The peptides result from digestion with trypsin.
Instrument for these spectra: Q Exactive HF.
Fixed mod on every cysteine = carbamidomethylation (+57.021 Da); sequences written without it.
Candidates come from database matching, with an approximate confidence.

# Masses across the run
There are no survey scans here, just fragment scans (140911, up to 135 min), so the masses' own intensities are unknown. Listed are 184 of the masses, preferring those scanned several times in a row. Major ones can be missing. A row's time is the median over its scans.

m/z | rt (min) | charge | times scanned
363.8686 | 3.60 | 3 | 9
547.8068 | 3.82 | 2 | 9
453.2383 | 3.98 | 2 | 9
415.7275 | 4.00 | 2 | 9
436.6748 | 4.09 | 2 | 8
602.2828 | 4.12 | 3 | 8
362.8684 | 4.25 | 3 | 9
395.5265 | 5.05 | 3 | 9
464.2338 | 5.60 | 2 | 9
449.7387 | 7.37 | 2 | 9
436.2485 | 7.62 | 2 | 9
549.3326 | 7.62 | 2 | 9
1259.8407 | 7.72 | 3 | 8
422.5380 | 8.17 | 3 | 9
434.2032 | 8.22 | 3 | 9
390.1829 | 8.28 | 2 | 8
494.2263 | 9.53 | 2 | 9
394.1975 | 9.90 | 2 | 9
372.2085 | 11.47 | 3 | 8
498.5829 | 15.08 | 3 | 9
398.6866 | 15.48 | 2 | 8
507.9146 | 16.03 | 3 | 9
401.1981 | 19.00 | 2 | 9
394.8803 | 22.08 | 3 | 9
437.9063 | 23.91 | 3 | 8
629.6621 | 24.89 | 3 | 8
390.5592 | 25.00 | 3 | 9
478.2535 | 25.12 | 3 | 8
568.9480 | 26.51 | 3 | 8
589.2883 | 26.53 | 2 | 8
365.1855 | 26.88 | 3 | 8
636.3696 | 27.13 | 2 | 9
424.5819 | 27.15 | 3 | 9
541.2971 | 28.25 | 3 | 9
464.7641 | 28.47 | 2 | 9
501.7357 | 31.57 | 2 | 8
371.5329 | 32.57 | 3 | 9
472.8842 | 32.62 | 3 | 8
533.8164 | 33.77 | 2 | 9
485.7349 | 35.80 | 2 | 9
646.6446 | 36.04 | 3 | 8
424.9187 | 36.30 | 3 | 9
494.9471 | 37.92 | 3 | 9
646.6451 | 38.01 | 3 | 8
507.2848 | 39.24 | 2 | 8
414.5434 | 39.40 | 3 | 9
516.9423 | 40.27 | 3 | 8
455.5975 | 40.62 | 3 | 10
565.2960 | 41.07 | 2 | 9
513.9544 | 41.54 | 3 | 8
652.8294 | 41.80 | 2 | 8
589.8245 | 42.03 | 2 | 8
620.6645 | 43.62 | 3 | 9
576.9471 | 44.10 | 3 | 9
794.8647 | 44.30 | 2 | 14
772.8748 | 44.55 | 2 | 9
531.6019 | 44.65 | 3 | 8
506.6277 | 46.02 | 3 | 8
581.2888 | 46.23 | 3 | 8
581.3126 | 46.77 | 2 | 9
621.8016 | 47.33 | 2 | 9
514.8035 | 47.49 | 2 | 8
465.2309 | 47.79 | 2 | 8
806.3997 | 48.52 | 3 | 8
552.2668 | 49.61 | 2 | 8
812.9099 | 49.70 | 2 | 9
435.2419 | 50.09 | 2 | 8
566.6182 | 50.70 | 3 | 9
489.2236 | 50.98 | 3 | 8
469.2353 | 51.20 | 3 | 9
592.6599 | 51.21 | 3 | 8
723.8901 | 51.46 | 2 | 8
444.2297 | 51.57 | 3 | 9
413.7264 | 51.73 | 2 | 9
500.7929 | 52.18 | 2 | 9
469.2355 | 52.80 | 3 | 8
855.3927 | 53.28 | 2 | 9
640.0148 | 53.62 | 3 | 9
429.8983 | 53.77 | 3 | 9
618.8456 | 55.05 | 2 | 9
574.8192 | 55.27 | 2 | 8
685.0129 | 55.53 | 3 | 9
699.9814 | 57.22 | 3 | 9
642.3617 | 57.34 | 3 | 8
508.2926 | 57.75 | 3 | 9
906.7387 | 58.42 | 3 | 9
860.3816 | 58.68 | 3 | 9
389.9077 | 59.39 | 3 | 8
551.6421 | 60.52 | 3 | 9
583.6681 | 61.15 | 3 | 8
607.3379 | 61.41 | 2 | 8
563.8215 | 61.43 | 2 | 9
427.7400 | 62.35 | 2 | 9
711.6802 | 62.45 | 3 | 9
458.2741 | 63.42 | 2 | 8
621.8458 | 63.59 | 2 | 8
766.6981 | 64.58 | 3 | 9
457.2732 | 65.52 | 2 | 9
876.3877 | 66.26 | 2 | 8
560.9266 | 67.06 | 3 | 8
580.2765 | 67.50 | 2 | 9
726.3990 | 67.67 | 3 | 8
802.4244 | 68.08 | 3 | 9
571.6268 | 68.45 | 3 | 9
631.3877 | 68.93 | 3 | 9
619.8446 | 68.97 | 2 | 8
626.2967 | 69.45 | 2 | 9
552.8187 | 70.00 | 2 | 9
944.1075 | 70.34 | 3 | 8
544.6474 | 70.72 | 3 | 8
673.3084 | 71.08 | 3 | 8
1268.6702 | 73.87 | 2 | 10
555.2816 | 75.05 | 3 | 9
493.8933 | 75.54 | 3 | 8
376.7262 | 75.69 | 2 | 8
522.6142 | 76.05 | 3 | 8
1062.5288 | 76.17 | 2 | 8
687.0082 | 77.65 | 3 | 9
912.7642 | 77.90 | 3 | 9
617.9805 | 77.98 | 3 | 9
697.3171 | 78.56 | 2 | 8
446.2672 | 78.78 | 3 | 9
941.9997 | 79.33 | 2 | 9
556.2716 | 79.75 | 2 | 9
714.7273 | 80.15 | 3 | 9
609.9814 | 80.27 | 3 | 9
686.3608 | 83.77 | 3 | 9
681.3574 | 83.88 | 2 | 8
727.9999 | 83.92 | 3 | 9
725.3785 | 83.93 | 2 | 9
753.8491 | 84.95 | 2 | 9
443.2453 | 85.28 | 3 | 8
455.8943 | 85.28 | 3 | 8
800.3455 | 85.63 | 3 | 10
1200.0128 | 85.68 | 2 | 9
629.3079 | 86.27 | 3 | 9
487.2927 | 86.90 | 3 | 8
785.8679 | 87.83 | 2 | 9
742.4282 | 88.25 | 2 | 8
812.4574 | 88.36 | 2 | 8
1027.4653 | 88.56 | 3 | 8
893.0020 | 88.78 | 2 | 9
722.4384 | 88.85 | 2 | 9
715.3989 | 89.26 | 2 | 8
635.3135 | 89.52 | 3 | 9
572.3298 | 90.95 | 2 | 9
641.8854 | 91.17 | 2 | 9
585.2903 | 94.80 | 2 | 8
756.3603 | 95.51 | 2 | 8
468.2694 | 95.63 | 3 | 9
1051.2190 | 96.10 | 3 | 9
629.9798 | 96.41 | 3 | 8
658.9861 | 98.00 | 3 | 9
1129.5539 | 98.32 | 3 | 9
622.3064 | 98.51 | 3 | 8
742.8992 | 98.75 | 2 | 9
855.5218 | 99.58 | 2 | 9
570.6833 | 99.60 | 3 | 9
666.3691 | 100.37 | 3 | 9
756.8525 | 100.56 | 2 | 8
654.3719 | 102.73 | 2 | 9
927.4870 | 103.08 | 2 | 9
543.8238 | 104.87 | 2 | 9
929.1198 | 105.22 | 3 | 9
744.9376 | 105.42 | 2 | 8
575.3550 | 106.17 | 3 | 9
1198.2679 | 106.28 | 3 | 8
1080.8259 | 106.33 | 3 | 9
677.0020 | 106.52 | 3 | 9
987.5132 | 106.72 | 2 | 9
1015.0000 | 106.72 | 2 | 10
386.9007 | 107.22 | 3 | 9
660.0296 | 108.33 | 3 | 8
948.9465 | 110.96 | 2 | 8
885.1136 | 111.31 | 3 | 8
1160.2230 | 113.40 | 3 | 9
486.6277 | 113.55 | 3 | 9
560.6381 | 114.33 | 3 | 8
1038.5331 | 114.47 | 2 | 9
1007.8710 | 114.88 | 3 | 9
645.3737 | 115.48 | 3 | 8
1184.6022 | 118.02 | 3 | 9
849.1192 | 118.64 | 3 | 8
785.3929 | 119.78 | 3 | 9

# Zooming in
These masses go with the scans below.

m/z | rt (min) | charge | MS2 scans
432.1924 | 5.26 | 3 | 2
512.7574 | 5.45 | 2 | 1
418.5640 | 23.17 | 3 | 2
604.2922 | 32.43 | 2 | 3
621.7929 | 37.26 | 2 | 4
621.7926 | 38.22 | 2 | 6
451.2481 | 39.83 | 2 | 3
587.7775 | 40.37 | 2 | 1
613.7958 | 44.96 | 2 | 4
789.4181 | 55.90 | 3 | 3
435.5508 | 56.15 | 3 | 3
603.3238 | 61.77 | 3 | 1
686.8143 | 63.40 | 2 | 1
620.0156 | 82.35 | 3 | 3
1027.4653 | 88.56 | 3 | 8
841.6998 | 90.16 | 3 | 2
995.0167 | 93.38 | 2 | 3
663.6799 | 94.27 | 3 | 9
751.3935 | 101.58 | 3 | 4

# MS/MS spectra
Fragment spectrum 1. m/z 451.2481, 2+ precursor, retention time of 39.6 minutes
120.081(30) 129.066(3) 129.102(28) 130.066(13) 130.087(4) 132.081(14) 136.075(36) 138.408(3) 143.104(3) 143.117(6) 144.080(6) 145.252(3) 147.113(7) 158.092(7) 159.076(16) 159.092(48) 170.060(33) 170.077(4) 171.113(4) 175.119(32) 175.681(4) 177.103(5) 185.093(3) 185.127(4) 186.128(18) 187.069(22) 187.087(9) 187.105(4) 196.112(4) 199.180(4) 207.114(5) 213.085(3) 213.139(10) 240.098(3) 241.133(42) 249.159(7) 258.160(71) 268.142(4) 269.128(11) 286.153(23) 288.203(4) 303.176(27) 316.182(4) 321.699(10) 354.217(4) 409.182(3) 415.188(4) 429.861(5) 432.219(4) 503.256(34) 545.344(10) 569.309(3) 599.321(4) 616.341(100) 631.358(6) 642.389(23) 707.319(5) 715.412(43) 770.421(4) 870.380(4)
Candidates, best first: {"WVLAEQR": "secure, 99%"}
Fragment annotation:
y5: 616.341
a2: 258.160
immonium W: 159.092
y6: 715.412
y4: 503.256
y1: 175.119
y2: 303.176
b2: 286.153
y1-NH3: 158.092
y3-NH3: 415.188
b2-H2O: 268.142
b5: 599.321
int(LA): 185.127
y3: 432.219

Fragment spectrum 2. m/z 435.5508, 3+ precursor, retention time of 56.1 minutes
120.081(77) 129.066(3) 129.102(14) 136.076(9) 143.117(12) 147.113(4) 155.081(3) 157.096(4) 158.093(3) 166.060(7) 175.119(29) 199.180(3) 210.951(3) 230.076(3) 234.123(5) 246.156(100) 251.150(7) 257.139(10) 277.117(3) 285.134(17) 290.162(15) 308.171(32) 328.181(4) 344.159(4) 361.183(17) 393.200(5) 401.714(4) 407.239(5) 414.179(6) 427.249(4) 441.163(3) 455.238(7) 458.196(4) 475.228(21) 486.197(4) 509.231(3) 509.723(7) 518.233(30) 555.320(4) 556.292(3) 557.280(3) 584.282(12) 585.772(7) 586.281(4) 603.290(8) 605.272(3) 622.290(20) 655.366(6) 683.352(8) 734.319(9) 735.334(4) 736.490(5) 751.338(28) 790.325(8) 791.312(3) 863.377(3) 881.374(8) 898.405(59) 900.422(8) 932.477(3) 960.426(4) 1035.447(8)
Candidates, best first: {"VGIHFEFNDAR": "secure, 99%"}
Fragment annotation:
y2: 246.156
immonium F: 120.081
y7: 898.405
int(GIH): 308.171
y8++: 518.233
y1: 175.119
y6: 751.338
y4: 475.228
y5: 622.290
y3: 361.183
int(HF): 285.134
a2: 129.102
int(HF-CO): 257.139
y6-NH3: 734.319
y8: 1035.447
y10++: 603.290
y7-NH3: 881.374
b6: 683.352
y8-NH3++: 509.723
int(GIHF): 455.238
int(IH): 251.150
int(HFE): 414.179
b4: 407.239
y4-NH3: 458.196
b2: 157.096
y3-NH3: 344.159
y5-NH3: 605.272
y8-H2O++: 509.231
int(FE): 277.117
int(ND): 230.076
y1-NH3: 158.093

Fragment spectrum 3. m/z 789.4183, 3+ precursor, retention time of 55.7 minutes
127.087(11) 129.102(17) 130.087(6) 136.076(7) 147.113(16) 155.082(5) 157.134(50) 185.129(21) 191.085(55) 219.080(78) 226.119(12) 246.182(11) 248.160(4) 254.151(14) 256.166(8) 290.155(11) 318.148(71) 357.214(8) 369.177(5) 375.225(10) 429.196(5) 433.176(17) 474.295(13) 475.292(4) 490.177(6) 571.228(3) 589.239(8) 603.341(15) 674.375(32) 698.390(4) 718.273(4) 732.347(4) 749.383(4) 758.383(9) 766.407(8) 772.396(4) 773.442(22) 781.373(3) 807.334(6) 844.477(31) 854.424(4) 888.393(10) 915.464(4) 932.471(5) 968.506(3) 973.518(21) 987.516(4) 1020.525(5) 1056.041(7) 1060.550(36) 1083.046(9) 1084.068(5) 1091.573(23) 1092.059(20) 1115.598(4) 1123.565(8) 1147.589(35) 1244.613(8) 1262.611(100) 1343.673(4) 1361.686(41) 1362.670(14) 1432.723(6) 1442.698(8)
Candidates, best first: {"AIAAGDRPYVTKDELYQNLTK": "secure, 99%"}
Fragment annotation:
a2: 157.134
y19++: 1091.573
b2: 185.129
y1-H2O: 129.102
y1: 147.113
y5: 603.341
y19-NH3++: 1083.046
y9: 1123.565
y6: 766.407
b3: 256.166
y18++: 1056.041
immonium Y: 136.076
y1-NH3: 130.087
y17++: 1020.525
y2: 248.160
y4: 475.292
b9: 915.464
b11: 1115.598
y6-NH3: 749.383

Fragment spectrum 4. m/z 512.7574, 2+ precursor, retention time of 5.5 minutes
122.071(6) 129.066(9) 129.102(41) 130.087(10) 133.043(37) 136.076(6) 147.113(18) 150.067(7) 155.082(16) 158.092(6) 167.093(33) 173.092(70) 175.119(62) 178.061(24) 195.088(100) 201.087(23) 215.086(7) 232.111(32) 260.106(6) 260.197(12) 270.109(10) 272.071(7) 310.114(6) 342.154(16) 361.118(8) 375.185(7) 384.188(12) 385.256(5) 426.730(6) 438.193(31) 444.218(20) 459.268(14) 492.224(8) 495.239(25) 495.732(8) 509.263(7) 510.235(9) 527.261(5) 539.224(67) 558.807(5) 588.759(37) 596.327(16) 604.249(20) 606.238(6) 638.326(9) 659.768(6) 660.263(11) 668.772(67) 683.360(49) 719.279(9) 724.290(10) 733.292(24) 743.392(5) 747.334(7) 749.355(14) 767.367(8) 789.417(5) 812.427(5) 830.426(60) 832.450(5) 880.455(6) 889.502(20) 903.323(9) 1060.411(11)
Candidates, best first: {"GHFSHGLNR": "secure, 99%"}
Fragment annotation:
b2: 195.088
y1: 175.119
y7: 830.426
y6: 683.360
a2: 167.093
y5: 596.327
b3: 342.154
y4: 459.268
y1-NH3: 158.092
Probable co-eluting peptide: AECVSDRDCPGDR (3+, m/z 512.88): b2 201.087, b3 361.118, y4 444.218, y5 604.249, y6 719.279

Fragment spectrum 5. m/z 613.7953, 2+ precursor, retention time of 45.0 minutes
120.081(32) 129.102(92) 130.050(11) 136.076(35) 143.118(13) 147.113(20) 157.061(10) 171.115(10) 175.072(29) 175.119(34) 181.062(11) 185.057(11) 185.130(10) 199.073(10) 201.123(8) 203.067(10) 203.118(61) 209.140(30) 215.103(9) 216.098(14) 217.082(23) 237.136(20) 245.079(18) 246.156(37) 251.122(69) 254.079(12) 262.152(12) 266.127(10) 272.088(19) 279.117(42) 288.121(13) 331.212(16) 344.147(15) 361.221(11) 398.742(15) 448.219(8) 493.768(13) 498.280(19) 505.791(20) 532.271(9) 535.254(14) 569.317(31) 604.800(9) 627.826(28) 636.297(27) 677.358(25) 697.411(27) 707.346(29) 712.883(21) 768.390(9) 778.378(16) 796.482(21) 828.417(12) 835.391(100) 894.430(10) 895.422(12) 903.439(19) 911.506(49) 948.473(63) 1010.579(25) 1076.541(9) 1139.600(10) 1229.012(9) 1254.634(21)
Candidates, best first: {"FMLGAATSSDAR": "secure, 99%"}
Fragment annotation:
y9: 835.391
a2: 251.122
y10: 948.473
b2: 279.117
y2: 246.156
y1: 175.119
immonium F: 120.081
y6: 636.297
y8: 778.378
y5: 535.254
p-H2O++: 604.800
y4: 448.219

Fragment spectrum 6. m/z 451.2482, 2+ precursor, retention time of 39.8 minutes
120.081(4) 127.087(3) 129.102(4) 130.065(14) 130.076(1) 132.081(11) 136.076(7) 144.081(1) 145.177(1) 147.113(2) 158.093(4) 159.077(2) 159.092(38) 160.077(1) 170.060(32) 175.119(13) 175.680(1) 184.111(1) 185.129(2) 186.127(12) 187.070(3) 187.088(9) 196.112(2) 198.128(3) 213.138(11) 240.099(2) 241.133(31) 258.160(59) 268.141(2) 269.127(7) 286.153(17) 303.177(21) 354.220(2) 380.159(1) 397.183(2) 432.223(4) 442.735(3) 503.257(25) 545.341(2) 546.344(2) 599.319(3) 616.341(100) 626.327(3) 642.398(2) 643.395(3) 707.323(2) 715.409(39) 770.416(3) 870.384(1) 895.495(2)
The same precursor as scan 1 and at about the same time. Recurring here: scan 1's b2, b5, y1, y2, y3, y4, y5 and y6.
Candidates, best first: {"WVLAEQR": "secure, 99%"}
Fragment annotation:
y5: 616.341
a2: 258.160
y6: 715.409
immonium W: 159.092
y4: 503.257
y2: 303.177
b2: 286.153
y1: 175.119
y3: 432.223
y1-NH3: 158.093
b5: 599.319
p-NH3++: 442.735
int(LA): 185.129
b2-H2O: 268.141

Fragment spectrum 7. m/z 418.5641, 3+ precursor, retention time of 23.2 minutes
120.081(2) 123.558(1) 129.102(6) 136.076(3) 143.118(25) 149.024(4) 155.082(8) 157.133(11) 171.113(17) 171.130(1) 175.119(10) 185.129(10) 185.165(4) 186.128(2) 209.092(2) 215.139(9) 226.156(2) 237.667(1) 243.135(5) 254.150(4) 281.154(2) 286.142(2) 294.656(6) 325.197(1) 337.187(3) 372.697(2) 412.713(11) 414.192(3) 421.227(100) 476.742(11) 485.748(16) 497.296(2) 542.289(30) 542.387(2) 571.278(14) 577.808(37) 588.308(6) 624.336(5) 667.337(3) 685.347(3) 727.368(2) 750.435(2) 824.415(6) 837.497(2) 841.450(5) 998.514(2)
Candidates, best first: {"VAIEPGVPCRR": "probable, 95%"}
Fragment annotation:
y7++: 421.227
y10++: 577.808
y9++: 542.289
a2: 143.118
b2: 171.113
y8++: 485.748
y4-NH3: 571.278
y8-H2O++: 476.742
y7-NH3++: 412.713
int(AI-CO): 157.133
y1: 175.119
int(AI): 185.129
int(IE-CO): 215.139
int(PG): 155.082
y4: 588.308
y7-NH3: 824.415
y4++: 294.656
y7: 841.450
int(IE): 243.135
int(PGV): 254.150
int(PGVPCR): 667.337
int(PCR): 414.192
y4-NH3++: 286.142
y6-NH3: 727.368
y6++: 372.697

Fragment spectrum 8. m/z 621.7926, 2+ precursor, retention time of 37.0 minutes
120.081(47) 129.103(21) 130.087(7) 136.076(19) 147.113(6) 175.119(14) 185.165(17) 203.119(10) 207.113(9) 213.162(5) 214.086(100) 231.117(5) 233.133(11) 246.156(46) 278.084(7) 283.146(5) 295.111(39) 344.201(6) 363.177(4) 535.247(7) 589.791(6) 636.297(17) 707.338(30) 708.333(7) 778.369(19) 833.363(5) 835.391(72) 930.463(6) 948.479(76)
Relative to scan 5, the neutral mass is about 15.99 Da heavier. Shared peaks include that scan's y1, y2, y5, y6, y8, y9 and y10. Moved by the same mass: scan 5's b2 to 295.111.
Candidates, best first: {"FM(ox)LGAATSSDAR": "secure, 99%"}
Fragment annotation:
y10: 948.479
y9: 835.391
immonium F: 120.081
y2: 246.156
b2: 295.111
y7: 707.338
y8: 778.369
y6: 636.297
y1: 175.119
y5: 535.247
b7: 708.333
y10-H2O: 930.463
p-CH4SO++: 589.791

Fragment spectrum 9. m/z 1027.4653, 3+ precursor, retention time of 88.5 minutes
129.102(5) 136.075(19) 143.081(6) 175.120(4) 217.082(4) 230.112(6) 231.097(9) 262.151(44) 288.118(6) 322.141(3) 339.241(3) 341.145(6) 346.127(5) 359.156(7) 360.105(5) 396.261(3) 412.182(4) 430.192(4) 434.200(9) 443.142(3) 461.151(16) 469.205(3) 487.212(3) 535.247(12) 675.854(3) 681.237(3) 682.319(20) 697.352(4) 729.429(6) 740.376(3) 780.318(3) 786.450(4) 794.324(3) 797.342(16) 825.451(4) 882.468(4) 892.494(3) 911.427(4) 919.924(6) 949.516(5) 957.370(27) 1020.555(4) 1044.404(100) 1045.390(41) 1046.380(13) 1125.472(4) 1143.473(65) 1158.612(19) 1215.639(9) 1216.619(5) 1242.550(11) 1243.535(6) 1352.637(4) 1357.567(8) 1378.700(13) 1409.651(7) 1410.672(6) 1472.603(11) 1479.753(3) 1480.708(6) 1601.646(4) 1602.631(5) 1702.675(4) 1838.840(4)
Candidates, best first: {"AASEAGPLKGYLGYTEDDVVSCDFTGDSR": "secure, 99%"}
Fragment annotation:
y9: 1044.404
y10: 1143.473
y2: 262.151
y8: 957.370
y6: 682.319
b12: 1158.612
immonium Y: 136.075
y7: 797.342
int(TEDD): 461.151
b14: 1378.700
y5: 535.247
y11: 1242.550
y13: 1472.603
b13: 1215.639
int(TE): 231.097
y4: 434.200
y12: 1357.567
b4: 359.156
b4-H2O: 341.145
b18++: 919.924
int(ASE): 288.118
b3: 230.112
b2: 143.081
int(EDD): 360.105
int(TED): 346.127
b5-H2O: 412.182
y15: 1702.675
b5: 430.192
b8: 697.352
y14: 1601.646
int(SE): 217.082
b18: 1838.840
b10: 882.468
y1: 175.120
y10-H2O: 1125.472
b9: 825.451
int(GPLK): 396.261
b15: 1479.753
int(PLK): 339.241
b6: 487.212
int(GYT): 322.141
b6-H2O: 469.205
b15++: 740.376
y7-NH3: 780.318

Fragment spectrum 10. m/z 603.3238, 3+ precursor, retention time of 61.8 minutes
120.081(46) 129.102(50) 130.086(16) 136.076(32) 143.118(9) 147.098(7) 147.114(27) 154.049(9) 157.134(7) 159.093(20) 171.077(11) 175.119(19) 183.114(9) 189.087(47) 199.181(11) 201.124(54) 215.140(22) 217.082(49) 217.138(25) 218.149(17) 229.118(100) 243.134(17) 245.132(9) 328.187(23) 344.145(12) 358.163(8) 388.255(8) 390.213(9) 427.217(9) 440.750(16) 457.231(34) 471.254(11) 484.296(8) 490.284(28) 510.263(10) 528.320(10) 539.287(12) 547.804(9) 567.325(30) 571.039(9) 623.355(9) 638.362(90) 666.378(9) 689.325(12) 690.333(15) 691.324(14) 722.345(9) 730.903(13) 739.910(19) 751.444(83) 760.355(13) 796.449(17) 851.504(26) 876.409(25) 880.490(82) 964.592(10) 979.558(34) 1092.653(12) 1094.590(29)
Candidates, best first: {"SELEEQQLHLNVGLAK": "secure, 99%"}
Fragment annotation:
y2-NH3: 201.124
y1-H2O: 129.102
b2: 217.082
a2: 189.087
y1: 147.114
y8: 851.504
y13++: 739.910
y2: 218.149
y14++: 796.449
y1-NH3: 130.086
y13-H2O++: 730.903
y10: 1092.653
y9: 964.592
y12-H2O++: 666.378
y4: 388.255

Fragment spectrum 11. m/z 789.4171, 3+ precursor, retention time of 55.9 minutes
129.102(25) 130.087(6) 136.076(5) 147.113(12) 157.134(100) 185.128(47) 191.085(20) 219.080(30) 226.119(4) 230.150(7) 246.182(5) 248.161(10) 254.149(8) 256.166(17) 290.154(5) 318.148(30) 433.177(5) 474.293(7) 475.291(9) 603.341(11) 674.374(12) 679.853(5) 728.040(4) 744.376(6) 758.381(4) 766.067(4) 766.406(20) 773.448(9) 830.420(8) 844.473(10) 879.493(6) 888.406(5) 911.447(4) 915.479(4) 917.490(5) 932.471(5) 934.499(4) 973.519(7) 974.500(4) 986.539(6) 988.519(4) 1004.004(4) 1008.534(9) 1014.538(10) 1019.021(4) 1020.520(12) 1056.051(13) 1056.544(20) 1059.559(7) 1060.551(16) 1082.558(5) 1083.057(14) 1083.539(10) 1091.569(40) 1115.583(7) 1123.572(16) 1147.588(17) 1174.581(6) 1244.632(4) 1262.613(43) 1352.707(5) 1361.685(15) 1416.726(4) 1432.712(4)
Same precursor as scan 3 and at about the same time. Recurring here: scan 3's y2, y4, y5, y6, y9, y17++, y18++ and y19++.
Candidates, best first: {"AIAAGDRPYVTKDELYQNLTK": "secure, 99%"}
Fragment annotation:
a2: 157.134
b2: 185.128
y19++: 1091.569
y1-H2O: 129.102
y6: 766.406
y18++ isotope: 1056.544
b3: 256.166
y9: 1123.572
y19-NH3++: 1083.057
y18++: 1056.051
y1: 147.113
y17++: 1020.520
y5: 603.341
y2: 248.161
b10: 1014.538
y8: 1008.534
y4: 475.291
y2-H2O: 230.150
b11: 1115.583
y7: 879.493
y1-NH3: 130.087
a10: 986.539
b14++: 744.376
immonium Y: 136.076
y11: 1352.707
y19-H2O++: 1082.558
b13++: 679.853
b9: 915.479
y19+++: 728.040
y15++: 934.499

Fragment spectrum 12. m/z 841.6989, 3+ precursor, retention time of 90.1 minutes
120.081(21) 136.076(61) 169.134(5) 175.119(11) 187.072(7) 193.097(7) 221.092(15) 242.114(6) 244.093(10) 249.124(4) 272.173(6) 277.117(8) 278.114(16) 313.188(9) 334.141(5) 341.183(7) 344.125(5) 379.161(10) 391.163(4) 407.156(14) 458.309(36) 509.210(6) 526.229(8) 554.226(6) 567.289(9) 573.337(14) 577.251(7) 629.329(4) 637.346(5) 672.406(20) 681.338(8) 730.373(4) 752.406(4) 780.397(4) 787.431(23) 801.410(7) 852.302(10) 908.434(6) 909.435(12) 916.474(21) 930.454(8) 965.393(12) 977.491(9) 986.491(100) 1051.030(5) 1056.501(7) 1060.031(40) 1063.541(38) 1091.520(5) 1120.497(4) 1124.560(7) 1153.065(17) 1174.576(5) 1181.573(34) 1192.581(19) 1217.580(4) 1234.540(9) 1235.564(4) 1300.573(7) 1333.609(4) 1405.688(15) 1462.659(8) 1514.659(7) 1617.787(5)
Candidates, best first: {"LCQDINECAINNLLCDGGQCR": "uncertain, 60%"}
Fragment annotation:
y8: 965.393
y1: 175.119
y7: 852.302
y5: 577.251

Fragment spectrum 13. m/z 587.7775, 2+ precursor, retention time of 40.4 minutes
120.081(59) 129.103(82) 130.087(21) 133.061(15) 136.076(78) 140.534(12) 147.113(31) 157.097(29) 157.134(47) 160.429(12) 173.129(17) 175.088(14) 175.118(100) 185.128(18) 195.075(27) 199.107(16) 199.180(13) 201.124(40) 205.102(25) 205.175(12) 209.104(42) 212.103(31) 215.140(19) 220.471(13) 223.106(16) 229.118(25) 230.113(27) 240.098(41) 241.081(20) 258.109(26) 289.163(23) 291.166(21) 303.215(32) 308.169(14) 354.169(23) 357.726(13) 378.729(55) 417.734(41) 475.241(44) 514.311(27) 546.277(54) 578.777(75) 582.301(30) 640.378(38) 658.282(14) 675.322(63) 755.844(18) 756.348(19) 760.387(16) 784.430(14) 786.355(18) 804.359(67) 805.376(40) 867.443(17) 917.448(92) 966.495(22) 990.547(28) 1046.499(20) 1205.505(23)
Candidates, best first: {"QELEEAWNR": "secure, 99%"}
Fragment annotation:
y1: 175.118
y7: 917.448
p-H2O++: 578.777
y6: 804.359
y5: 675.322
y4: 546.277
y3: 475.241
b2-H2O: 240.098
a2: 230.113
b2: 258.109
b3-NH3: 354.169
y2: 289.163
b2-NH3: 241.081
y8: 1046.499
y6-H2O: 786.355
y5-NH3: 658.282

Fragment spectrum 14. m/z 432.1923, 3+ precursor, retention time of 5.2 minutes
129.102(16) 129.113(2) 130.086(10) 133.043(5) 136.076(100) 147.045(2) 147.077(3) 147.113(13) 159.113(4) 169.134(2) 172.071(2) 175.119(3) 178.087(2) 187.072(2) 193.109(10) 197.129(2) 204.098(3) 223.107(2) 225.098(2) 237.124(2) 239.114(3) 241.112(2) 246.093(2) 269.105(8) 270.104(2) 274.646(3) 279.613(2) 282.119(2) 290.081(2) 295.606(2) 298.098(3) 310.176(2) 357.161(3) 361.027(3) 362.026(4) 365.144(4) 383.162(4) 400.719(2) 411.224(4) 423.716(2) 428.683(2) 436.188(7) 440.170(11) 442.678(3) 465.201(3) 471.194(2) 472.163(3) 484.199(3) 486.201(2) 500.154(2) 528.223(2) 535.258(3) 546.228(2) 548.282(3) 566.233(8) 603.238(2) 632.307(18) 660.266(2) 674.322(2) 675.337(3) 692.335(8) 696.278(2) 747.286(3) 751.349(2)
Candidates, best first: unassigned

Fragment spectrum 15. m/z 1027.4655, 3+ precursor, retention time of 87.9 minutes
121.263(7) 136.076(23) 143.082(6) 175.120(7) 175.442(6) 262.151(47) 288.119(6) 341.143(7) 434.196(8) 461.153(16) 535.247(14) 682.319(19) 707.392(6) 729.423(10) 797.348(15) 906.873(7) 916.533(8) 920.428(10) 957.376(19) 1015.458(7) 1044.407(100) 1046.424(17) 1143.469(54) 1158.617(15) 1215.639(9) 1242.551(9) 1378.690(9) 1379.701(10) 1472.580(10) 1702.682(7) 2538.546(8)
Same precursor as scan 9. The peaks in common include that scan's y6, y7, y8, y9, y10, y11, y13 and y15.
Candidates, best first: {"AASEAGPLKGYLGYTEDDVVSCDFTGDSR": "secure, 99%"}
Fragment annotation:
y9: 1044.407
y10: 1143.469
y2: 262.151
immonium Y: 136.076
y8: 957.376
y6: 682.319
int(TEDD): 461.153
y7: 797.348
b12: 1158.617
y5: 535.247
b14 isotope: 1379.701
y13: 1472.580
y11: 1242.551
b14: 1378.690
b13: 1215.639
y4: 434.196
y1: 175.120
y15: 1702.682
b4-H2O: 341.143
b2: 143.082
int(ASE): 288.119

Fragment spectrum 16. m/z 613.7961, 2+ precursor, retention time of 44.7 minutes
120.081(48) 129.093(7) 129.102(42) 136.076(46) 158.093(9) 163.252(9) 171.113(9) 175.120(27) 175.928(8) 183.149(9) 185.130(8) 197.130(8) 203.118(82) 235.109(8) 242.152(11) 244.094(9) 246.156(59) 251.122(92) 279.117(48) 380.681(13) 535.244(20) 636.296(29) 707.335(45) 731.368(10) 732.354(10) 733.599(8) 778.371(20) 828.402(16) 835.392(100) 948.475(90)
Same precursor as scan 5 and at about the same time. Shared peaks include that scan's b2, y1, y2, y5, y6, y8, y9 and y10.
Candidates, best first: {"FMLGAATSSDAR": "secure, 99%"}
Fragment annotation:
y9: 835.392
a2: 251.122
y10: 948.475
y2: 246.156
b2: 279.117
immonium F: 120.081
y7: 707.335
y6: 636.296
y1: 175.120
y5: 535.244
y8: 778.371
y8-H2O++: 380.681
int(LGA): 242.152
y1-NH3: 158.093
int(LG): 171.113

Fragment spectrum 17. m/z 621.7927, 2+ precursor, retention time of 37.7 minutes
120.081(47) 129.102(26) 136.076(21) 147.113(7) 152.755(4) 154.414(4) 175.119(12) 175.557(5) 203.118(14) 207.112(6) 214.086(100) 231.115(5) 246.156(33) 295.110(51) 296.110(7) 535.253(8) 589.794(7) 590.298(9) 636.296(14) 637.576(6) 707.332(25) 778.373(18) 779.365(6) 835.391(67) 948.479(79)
The same precursor as scan 8. The peaks in common include scan 8's y1, y2, y5, y6, y7, y8, y9 and y10.
Candidates, best first: {"FM(ox)LGAATSSDAR": "secure, 99%"}
Fragment annotation:
y10: 948.479
y9: 835.391
b2: 295.110
immonium F: 120.081
y2: 246.156
y7: 707.332
y8: 778.373
y6: 636.296
y1: 175.119
p-CH4SO++ isotope: 590.298
y5: 535.253
p-CH4SO++: 589.794
b2-CH4SO: 231.115

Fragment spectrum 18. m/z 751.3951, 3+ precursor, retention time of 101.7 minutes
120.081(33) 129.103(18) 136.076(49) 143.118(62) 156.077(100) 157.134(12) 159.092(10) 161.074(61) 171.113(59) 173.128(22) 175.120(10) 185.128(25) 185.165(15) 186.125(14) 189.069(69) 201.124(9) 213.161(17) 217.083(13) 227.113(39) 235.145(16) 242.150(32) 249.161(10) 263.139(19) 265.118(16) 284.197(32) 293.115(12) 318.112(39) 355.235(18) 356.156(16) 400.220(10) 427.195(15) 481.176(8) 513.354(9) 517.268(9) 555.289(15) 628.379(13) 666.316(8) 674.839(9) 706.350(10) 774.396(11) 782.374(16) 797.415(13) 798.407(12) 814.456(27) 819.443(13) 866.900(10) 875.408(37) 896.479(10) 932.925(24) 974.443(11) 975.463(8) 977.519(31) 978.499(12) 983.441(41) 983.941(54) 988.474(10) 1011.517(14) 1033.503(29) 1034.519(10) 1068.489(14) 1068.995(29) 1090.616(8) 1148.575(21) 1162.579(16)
Candidates, best first: unknown

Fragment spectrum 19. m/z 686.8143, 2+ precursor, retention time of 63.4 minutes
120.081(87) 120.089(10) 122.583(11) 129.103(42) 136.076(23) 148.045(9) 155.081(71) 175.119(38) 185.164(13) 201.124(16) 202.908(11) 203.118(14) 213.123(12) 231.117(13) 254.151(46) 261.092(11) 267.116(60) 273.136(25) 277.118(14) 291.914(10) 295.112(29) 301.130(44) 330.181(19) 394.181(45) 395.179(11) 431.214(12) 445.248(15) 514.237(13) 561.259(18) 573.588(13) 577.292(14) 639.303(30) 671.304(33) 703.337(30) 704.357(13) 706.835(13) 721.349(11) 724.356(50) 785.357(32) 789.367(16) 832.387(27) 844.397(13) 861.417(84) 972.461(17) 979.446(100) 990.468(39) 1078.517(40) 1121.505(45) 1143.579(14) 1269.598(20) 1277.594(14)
Candidates, best first: {"MYVFEEEVNGR": "secure, 99%"}
Fragment annotation:
y8: 979.446
immonium F: 120.081
a2: 267.116
b3: 394.181
y9: 1078.517
y1: 175.119
y6: 703.337
b2: 295.112
y7: 832.387
immonium Y: 136.076
y4: 445.248

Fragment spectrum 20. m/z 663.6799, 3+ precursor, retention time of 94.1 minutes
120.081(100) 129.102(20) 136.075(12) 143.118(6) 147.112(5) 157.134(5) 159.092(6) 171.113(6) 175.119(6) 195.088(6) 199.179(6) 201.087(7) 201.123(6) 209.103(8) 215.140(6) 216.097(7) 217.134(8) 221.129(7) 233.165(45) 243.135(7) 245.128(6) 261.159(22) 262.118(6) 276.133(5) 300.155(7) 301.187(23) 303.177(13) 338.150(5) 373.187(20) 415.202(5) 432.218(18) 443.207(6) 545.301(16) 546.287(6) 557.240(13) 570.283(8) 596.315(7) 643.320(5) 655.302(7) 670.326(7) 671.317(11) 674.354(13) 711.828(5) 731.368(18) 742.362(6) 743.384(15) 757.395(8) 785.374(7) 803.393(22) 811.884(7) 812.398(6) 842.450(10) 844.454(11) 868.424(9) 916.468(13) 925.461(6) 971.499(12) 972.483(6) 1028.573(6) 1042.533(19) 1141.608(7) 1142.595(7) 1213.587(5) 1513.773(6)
Candidates, best first: {"FLSQPFQVAEVFTGHPGK": "secure, 99%"}
Fragment annotation:
immonium F: 120.081
a2: 233.165
y3: 301.187
b2: 261.159
y1-H2O: 129.102
int(QPF): 373.187
y10: 1042.533
y7: 743.384
y9: 971.499
y8: 842.450
y14++: 757.395
int(VAE): 300.155
y11: 1141.608
y6: 596.315
int(FTGH): 443.207
y14: 1513.773
y1: 147.112

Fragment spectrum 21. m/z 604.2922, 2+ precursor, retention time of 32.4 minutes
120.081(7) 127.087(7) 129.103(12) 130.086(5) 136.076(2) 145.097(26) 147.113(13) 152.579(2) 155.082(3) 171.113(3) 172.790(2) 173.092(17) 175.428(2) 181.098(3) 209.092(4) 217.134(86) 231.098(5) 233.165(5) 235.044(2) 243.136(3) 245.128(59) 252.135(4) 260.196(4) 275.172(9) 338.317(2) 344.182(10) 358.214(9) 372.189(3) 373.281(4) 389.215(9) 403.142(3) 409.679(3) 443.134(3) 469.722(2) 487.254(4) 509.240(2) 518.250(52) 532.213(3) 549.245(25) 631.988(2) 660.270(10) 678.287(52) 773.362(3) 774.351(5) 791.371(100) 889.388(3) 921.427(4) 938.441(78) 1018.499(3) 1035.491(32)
Candidates, best first: {"ATPFIECNGAK": "secure, 99%"}
Fragment annotation:
y7: 791.371
int(PF-CO): 217.134
y8: 938.441
int(PF): 245.128
y9++: 518.250
y6: 678.287
y9: 1035.491
a2: 145.097
y5: 549.245
b2: 173.092
y1: 147.113
y1-H2O: 129.103
y6-H2O: 660.270
int(PFI): 358.214
y3: 275.172
y4: 389.215
immonium F: 120.081
y1-NH3: 130.086
y7-NH3: 774.351
int(PFIE): 487.254
b3-H2O: 252.135
y7-H2O: 773.362
b2-H2O: 155.082
y5-NH3: 532.213
int(CNGA): 403.142
y4-NH3: 372.189
y9-H2O++: 509.240
y8++: 469.722

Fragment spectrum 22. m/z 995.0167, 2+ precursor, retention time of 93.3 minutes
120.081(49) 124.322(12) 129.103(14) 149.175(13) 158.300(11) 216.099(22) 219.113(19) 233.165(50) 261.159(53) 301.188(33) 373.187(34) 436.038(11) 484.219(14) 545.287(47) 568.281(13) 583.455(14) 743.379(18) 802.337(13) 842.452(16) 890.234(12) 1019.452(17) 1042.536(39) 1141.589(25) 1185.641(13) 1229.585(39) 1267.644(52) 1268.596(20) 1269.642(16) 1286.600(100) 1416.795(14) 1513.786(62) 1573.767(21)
Same neutral mass as scan 20, at another charge. Recurring here: that scan's b2, y3, y7, y8, y10, y11 and y14.
Candidates, best first: {"FLSQPFQVAEVFTGHPGK": "probable, 90%"}
Fragment annotation:
y14: 1513.786
b2: 261.159
a2: 233.165
immonium F: 120.081
y10: 1042.536
int(QPF): 373.187
y3: 301.188
y11: 1141.589
int(SQ): 216.099
y7: 743.379
y12: 1269.642
y8: 842.452
y1-H2O: 129.103

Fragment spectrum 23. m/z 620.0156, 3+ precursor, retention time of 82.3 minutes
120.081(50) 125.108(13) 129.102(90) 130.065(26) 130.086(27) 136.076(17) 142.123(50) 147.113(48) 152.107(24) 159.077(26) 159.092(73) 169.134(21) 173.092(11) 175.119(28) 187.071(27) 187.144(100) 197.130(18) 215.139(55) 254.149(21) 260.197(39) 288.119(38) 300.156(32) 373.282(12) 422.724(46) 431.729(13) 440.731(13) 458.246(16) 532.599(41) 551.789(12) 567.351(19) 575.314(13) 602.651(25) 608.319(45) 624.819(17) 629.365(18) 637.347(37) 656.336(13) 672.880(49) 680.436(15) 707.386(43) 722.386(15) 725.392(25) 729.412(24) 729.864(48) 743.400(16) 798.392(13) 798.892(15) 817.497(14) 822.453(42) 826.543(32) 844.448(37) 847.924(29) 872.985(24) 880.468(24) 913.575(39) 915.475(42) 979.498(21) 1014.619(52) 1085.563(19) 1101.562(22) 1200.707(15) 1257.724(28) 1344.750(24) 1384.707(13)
Candidates, best first: {"LTGELSGWTSPKD(me)VILK": "favoured, 75%", "LTGELSGWTSPK(me)DVILK": "outside chance, 15%"}
Same sequence; the site is what is uncertain.
Fragment annotation (top candidate):
y3++: 187.144
y1-H2O: 129.102
immonium W: 159.092
b2: 215.139
y9: 1014.619
y12++: 672.880
y1: 147.113
y15++: 822.453
y8: 913.575
y2: 260.197
int(TGE): 288.119
y7: 826.543
int(GEL): 300.156
y11: 1257.724
y1-NH3: 130.086
y12: 1344.750
y16++: 872.985
b3-H2O: 254.149
int(PKD(me)VI): 567.351
b2-H2O: 197.130
y11++: 629.365
y10: 1200.707
int(PKD(me)VIL): 680.436
y3: 373.282

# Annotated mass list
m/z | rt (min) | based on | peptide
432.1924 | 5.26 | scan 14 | no label
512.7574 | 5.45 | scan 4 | GHFSHGLNR
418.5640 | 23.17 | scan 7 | VAIEPGVPCRR
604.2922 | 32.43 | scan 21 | ATPFIECNGAK
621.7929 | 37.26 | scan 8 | FM(ox)LGAATSSDAR
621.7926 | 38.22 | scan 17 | FM(ox)LGAATSSDAR
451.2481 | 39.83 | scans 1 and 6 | WVLAEQR
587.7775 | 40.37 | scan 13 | QELEEAWNR
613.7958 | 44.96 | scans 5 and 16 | FMLGAATSSDAR
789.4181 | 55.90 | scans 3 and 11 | AIAAGDRPYVTKDELYQNLTK
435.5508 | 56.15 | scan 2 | VGIHFEFNDAR
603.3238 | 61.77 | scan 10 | SELEEQQLHLNVGLAK
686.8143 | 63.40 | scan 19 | MYVFEEEVNGR
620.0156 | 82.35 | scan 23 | LTGELSGWTSPKD(me)VILK (site uncertain)
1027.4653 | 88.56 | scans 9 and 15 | AASEAGPLKGYLGYTEDDVVSCDFTGDSR
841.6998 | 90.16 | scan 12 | LCQDINECAINNLLCDGGQCR (uncertain)
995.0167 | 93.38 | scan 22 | FLSQPFQVAEVFTGHPGK
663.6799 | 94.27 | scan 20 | FLSQPFQVAEVFTGHPGK
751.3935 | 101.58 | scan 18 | no label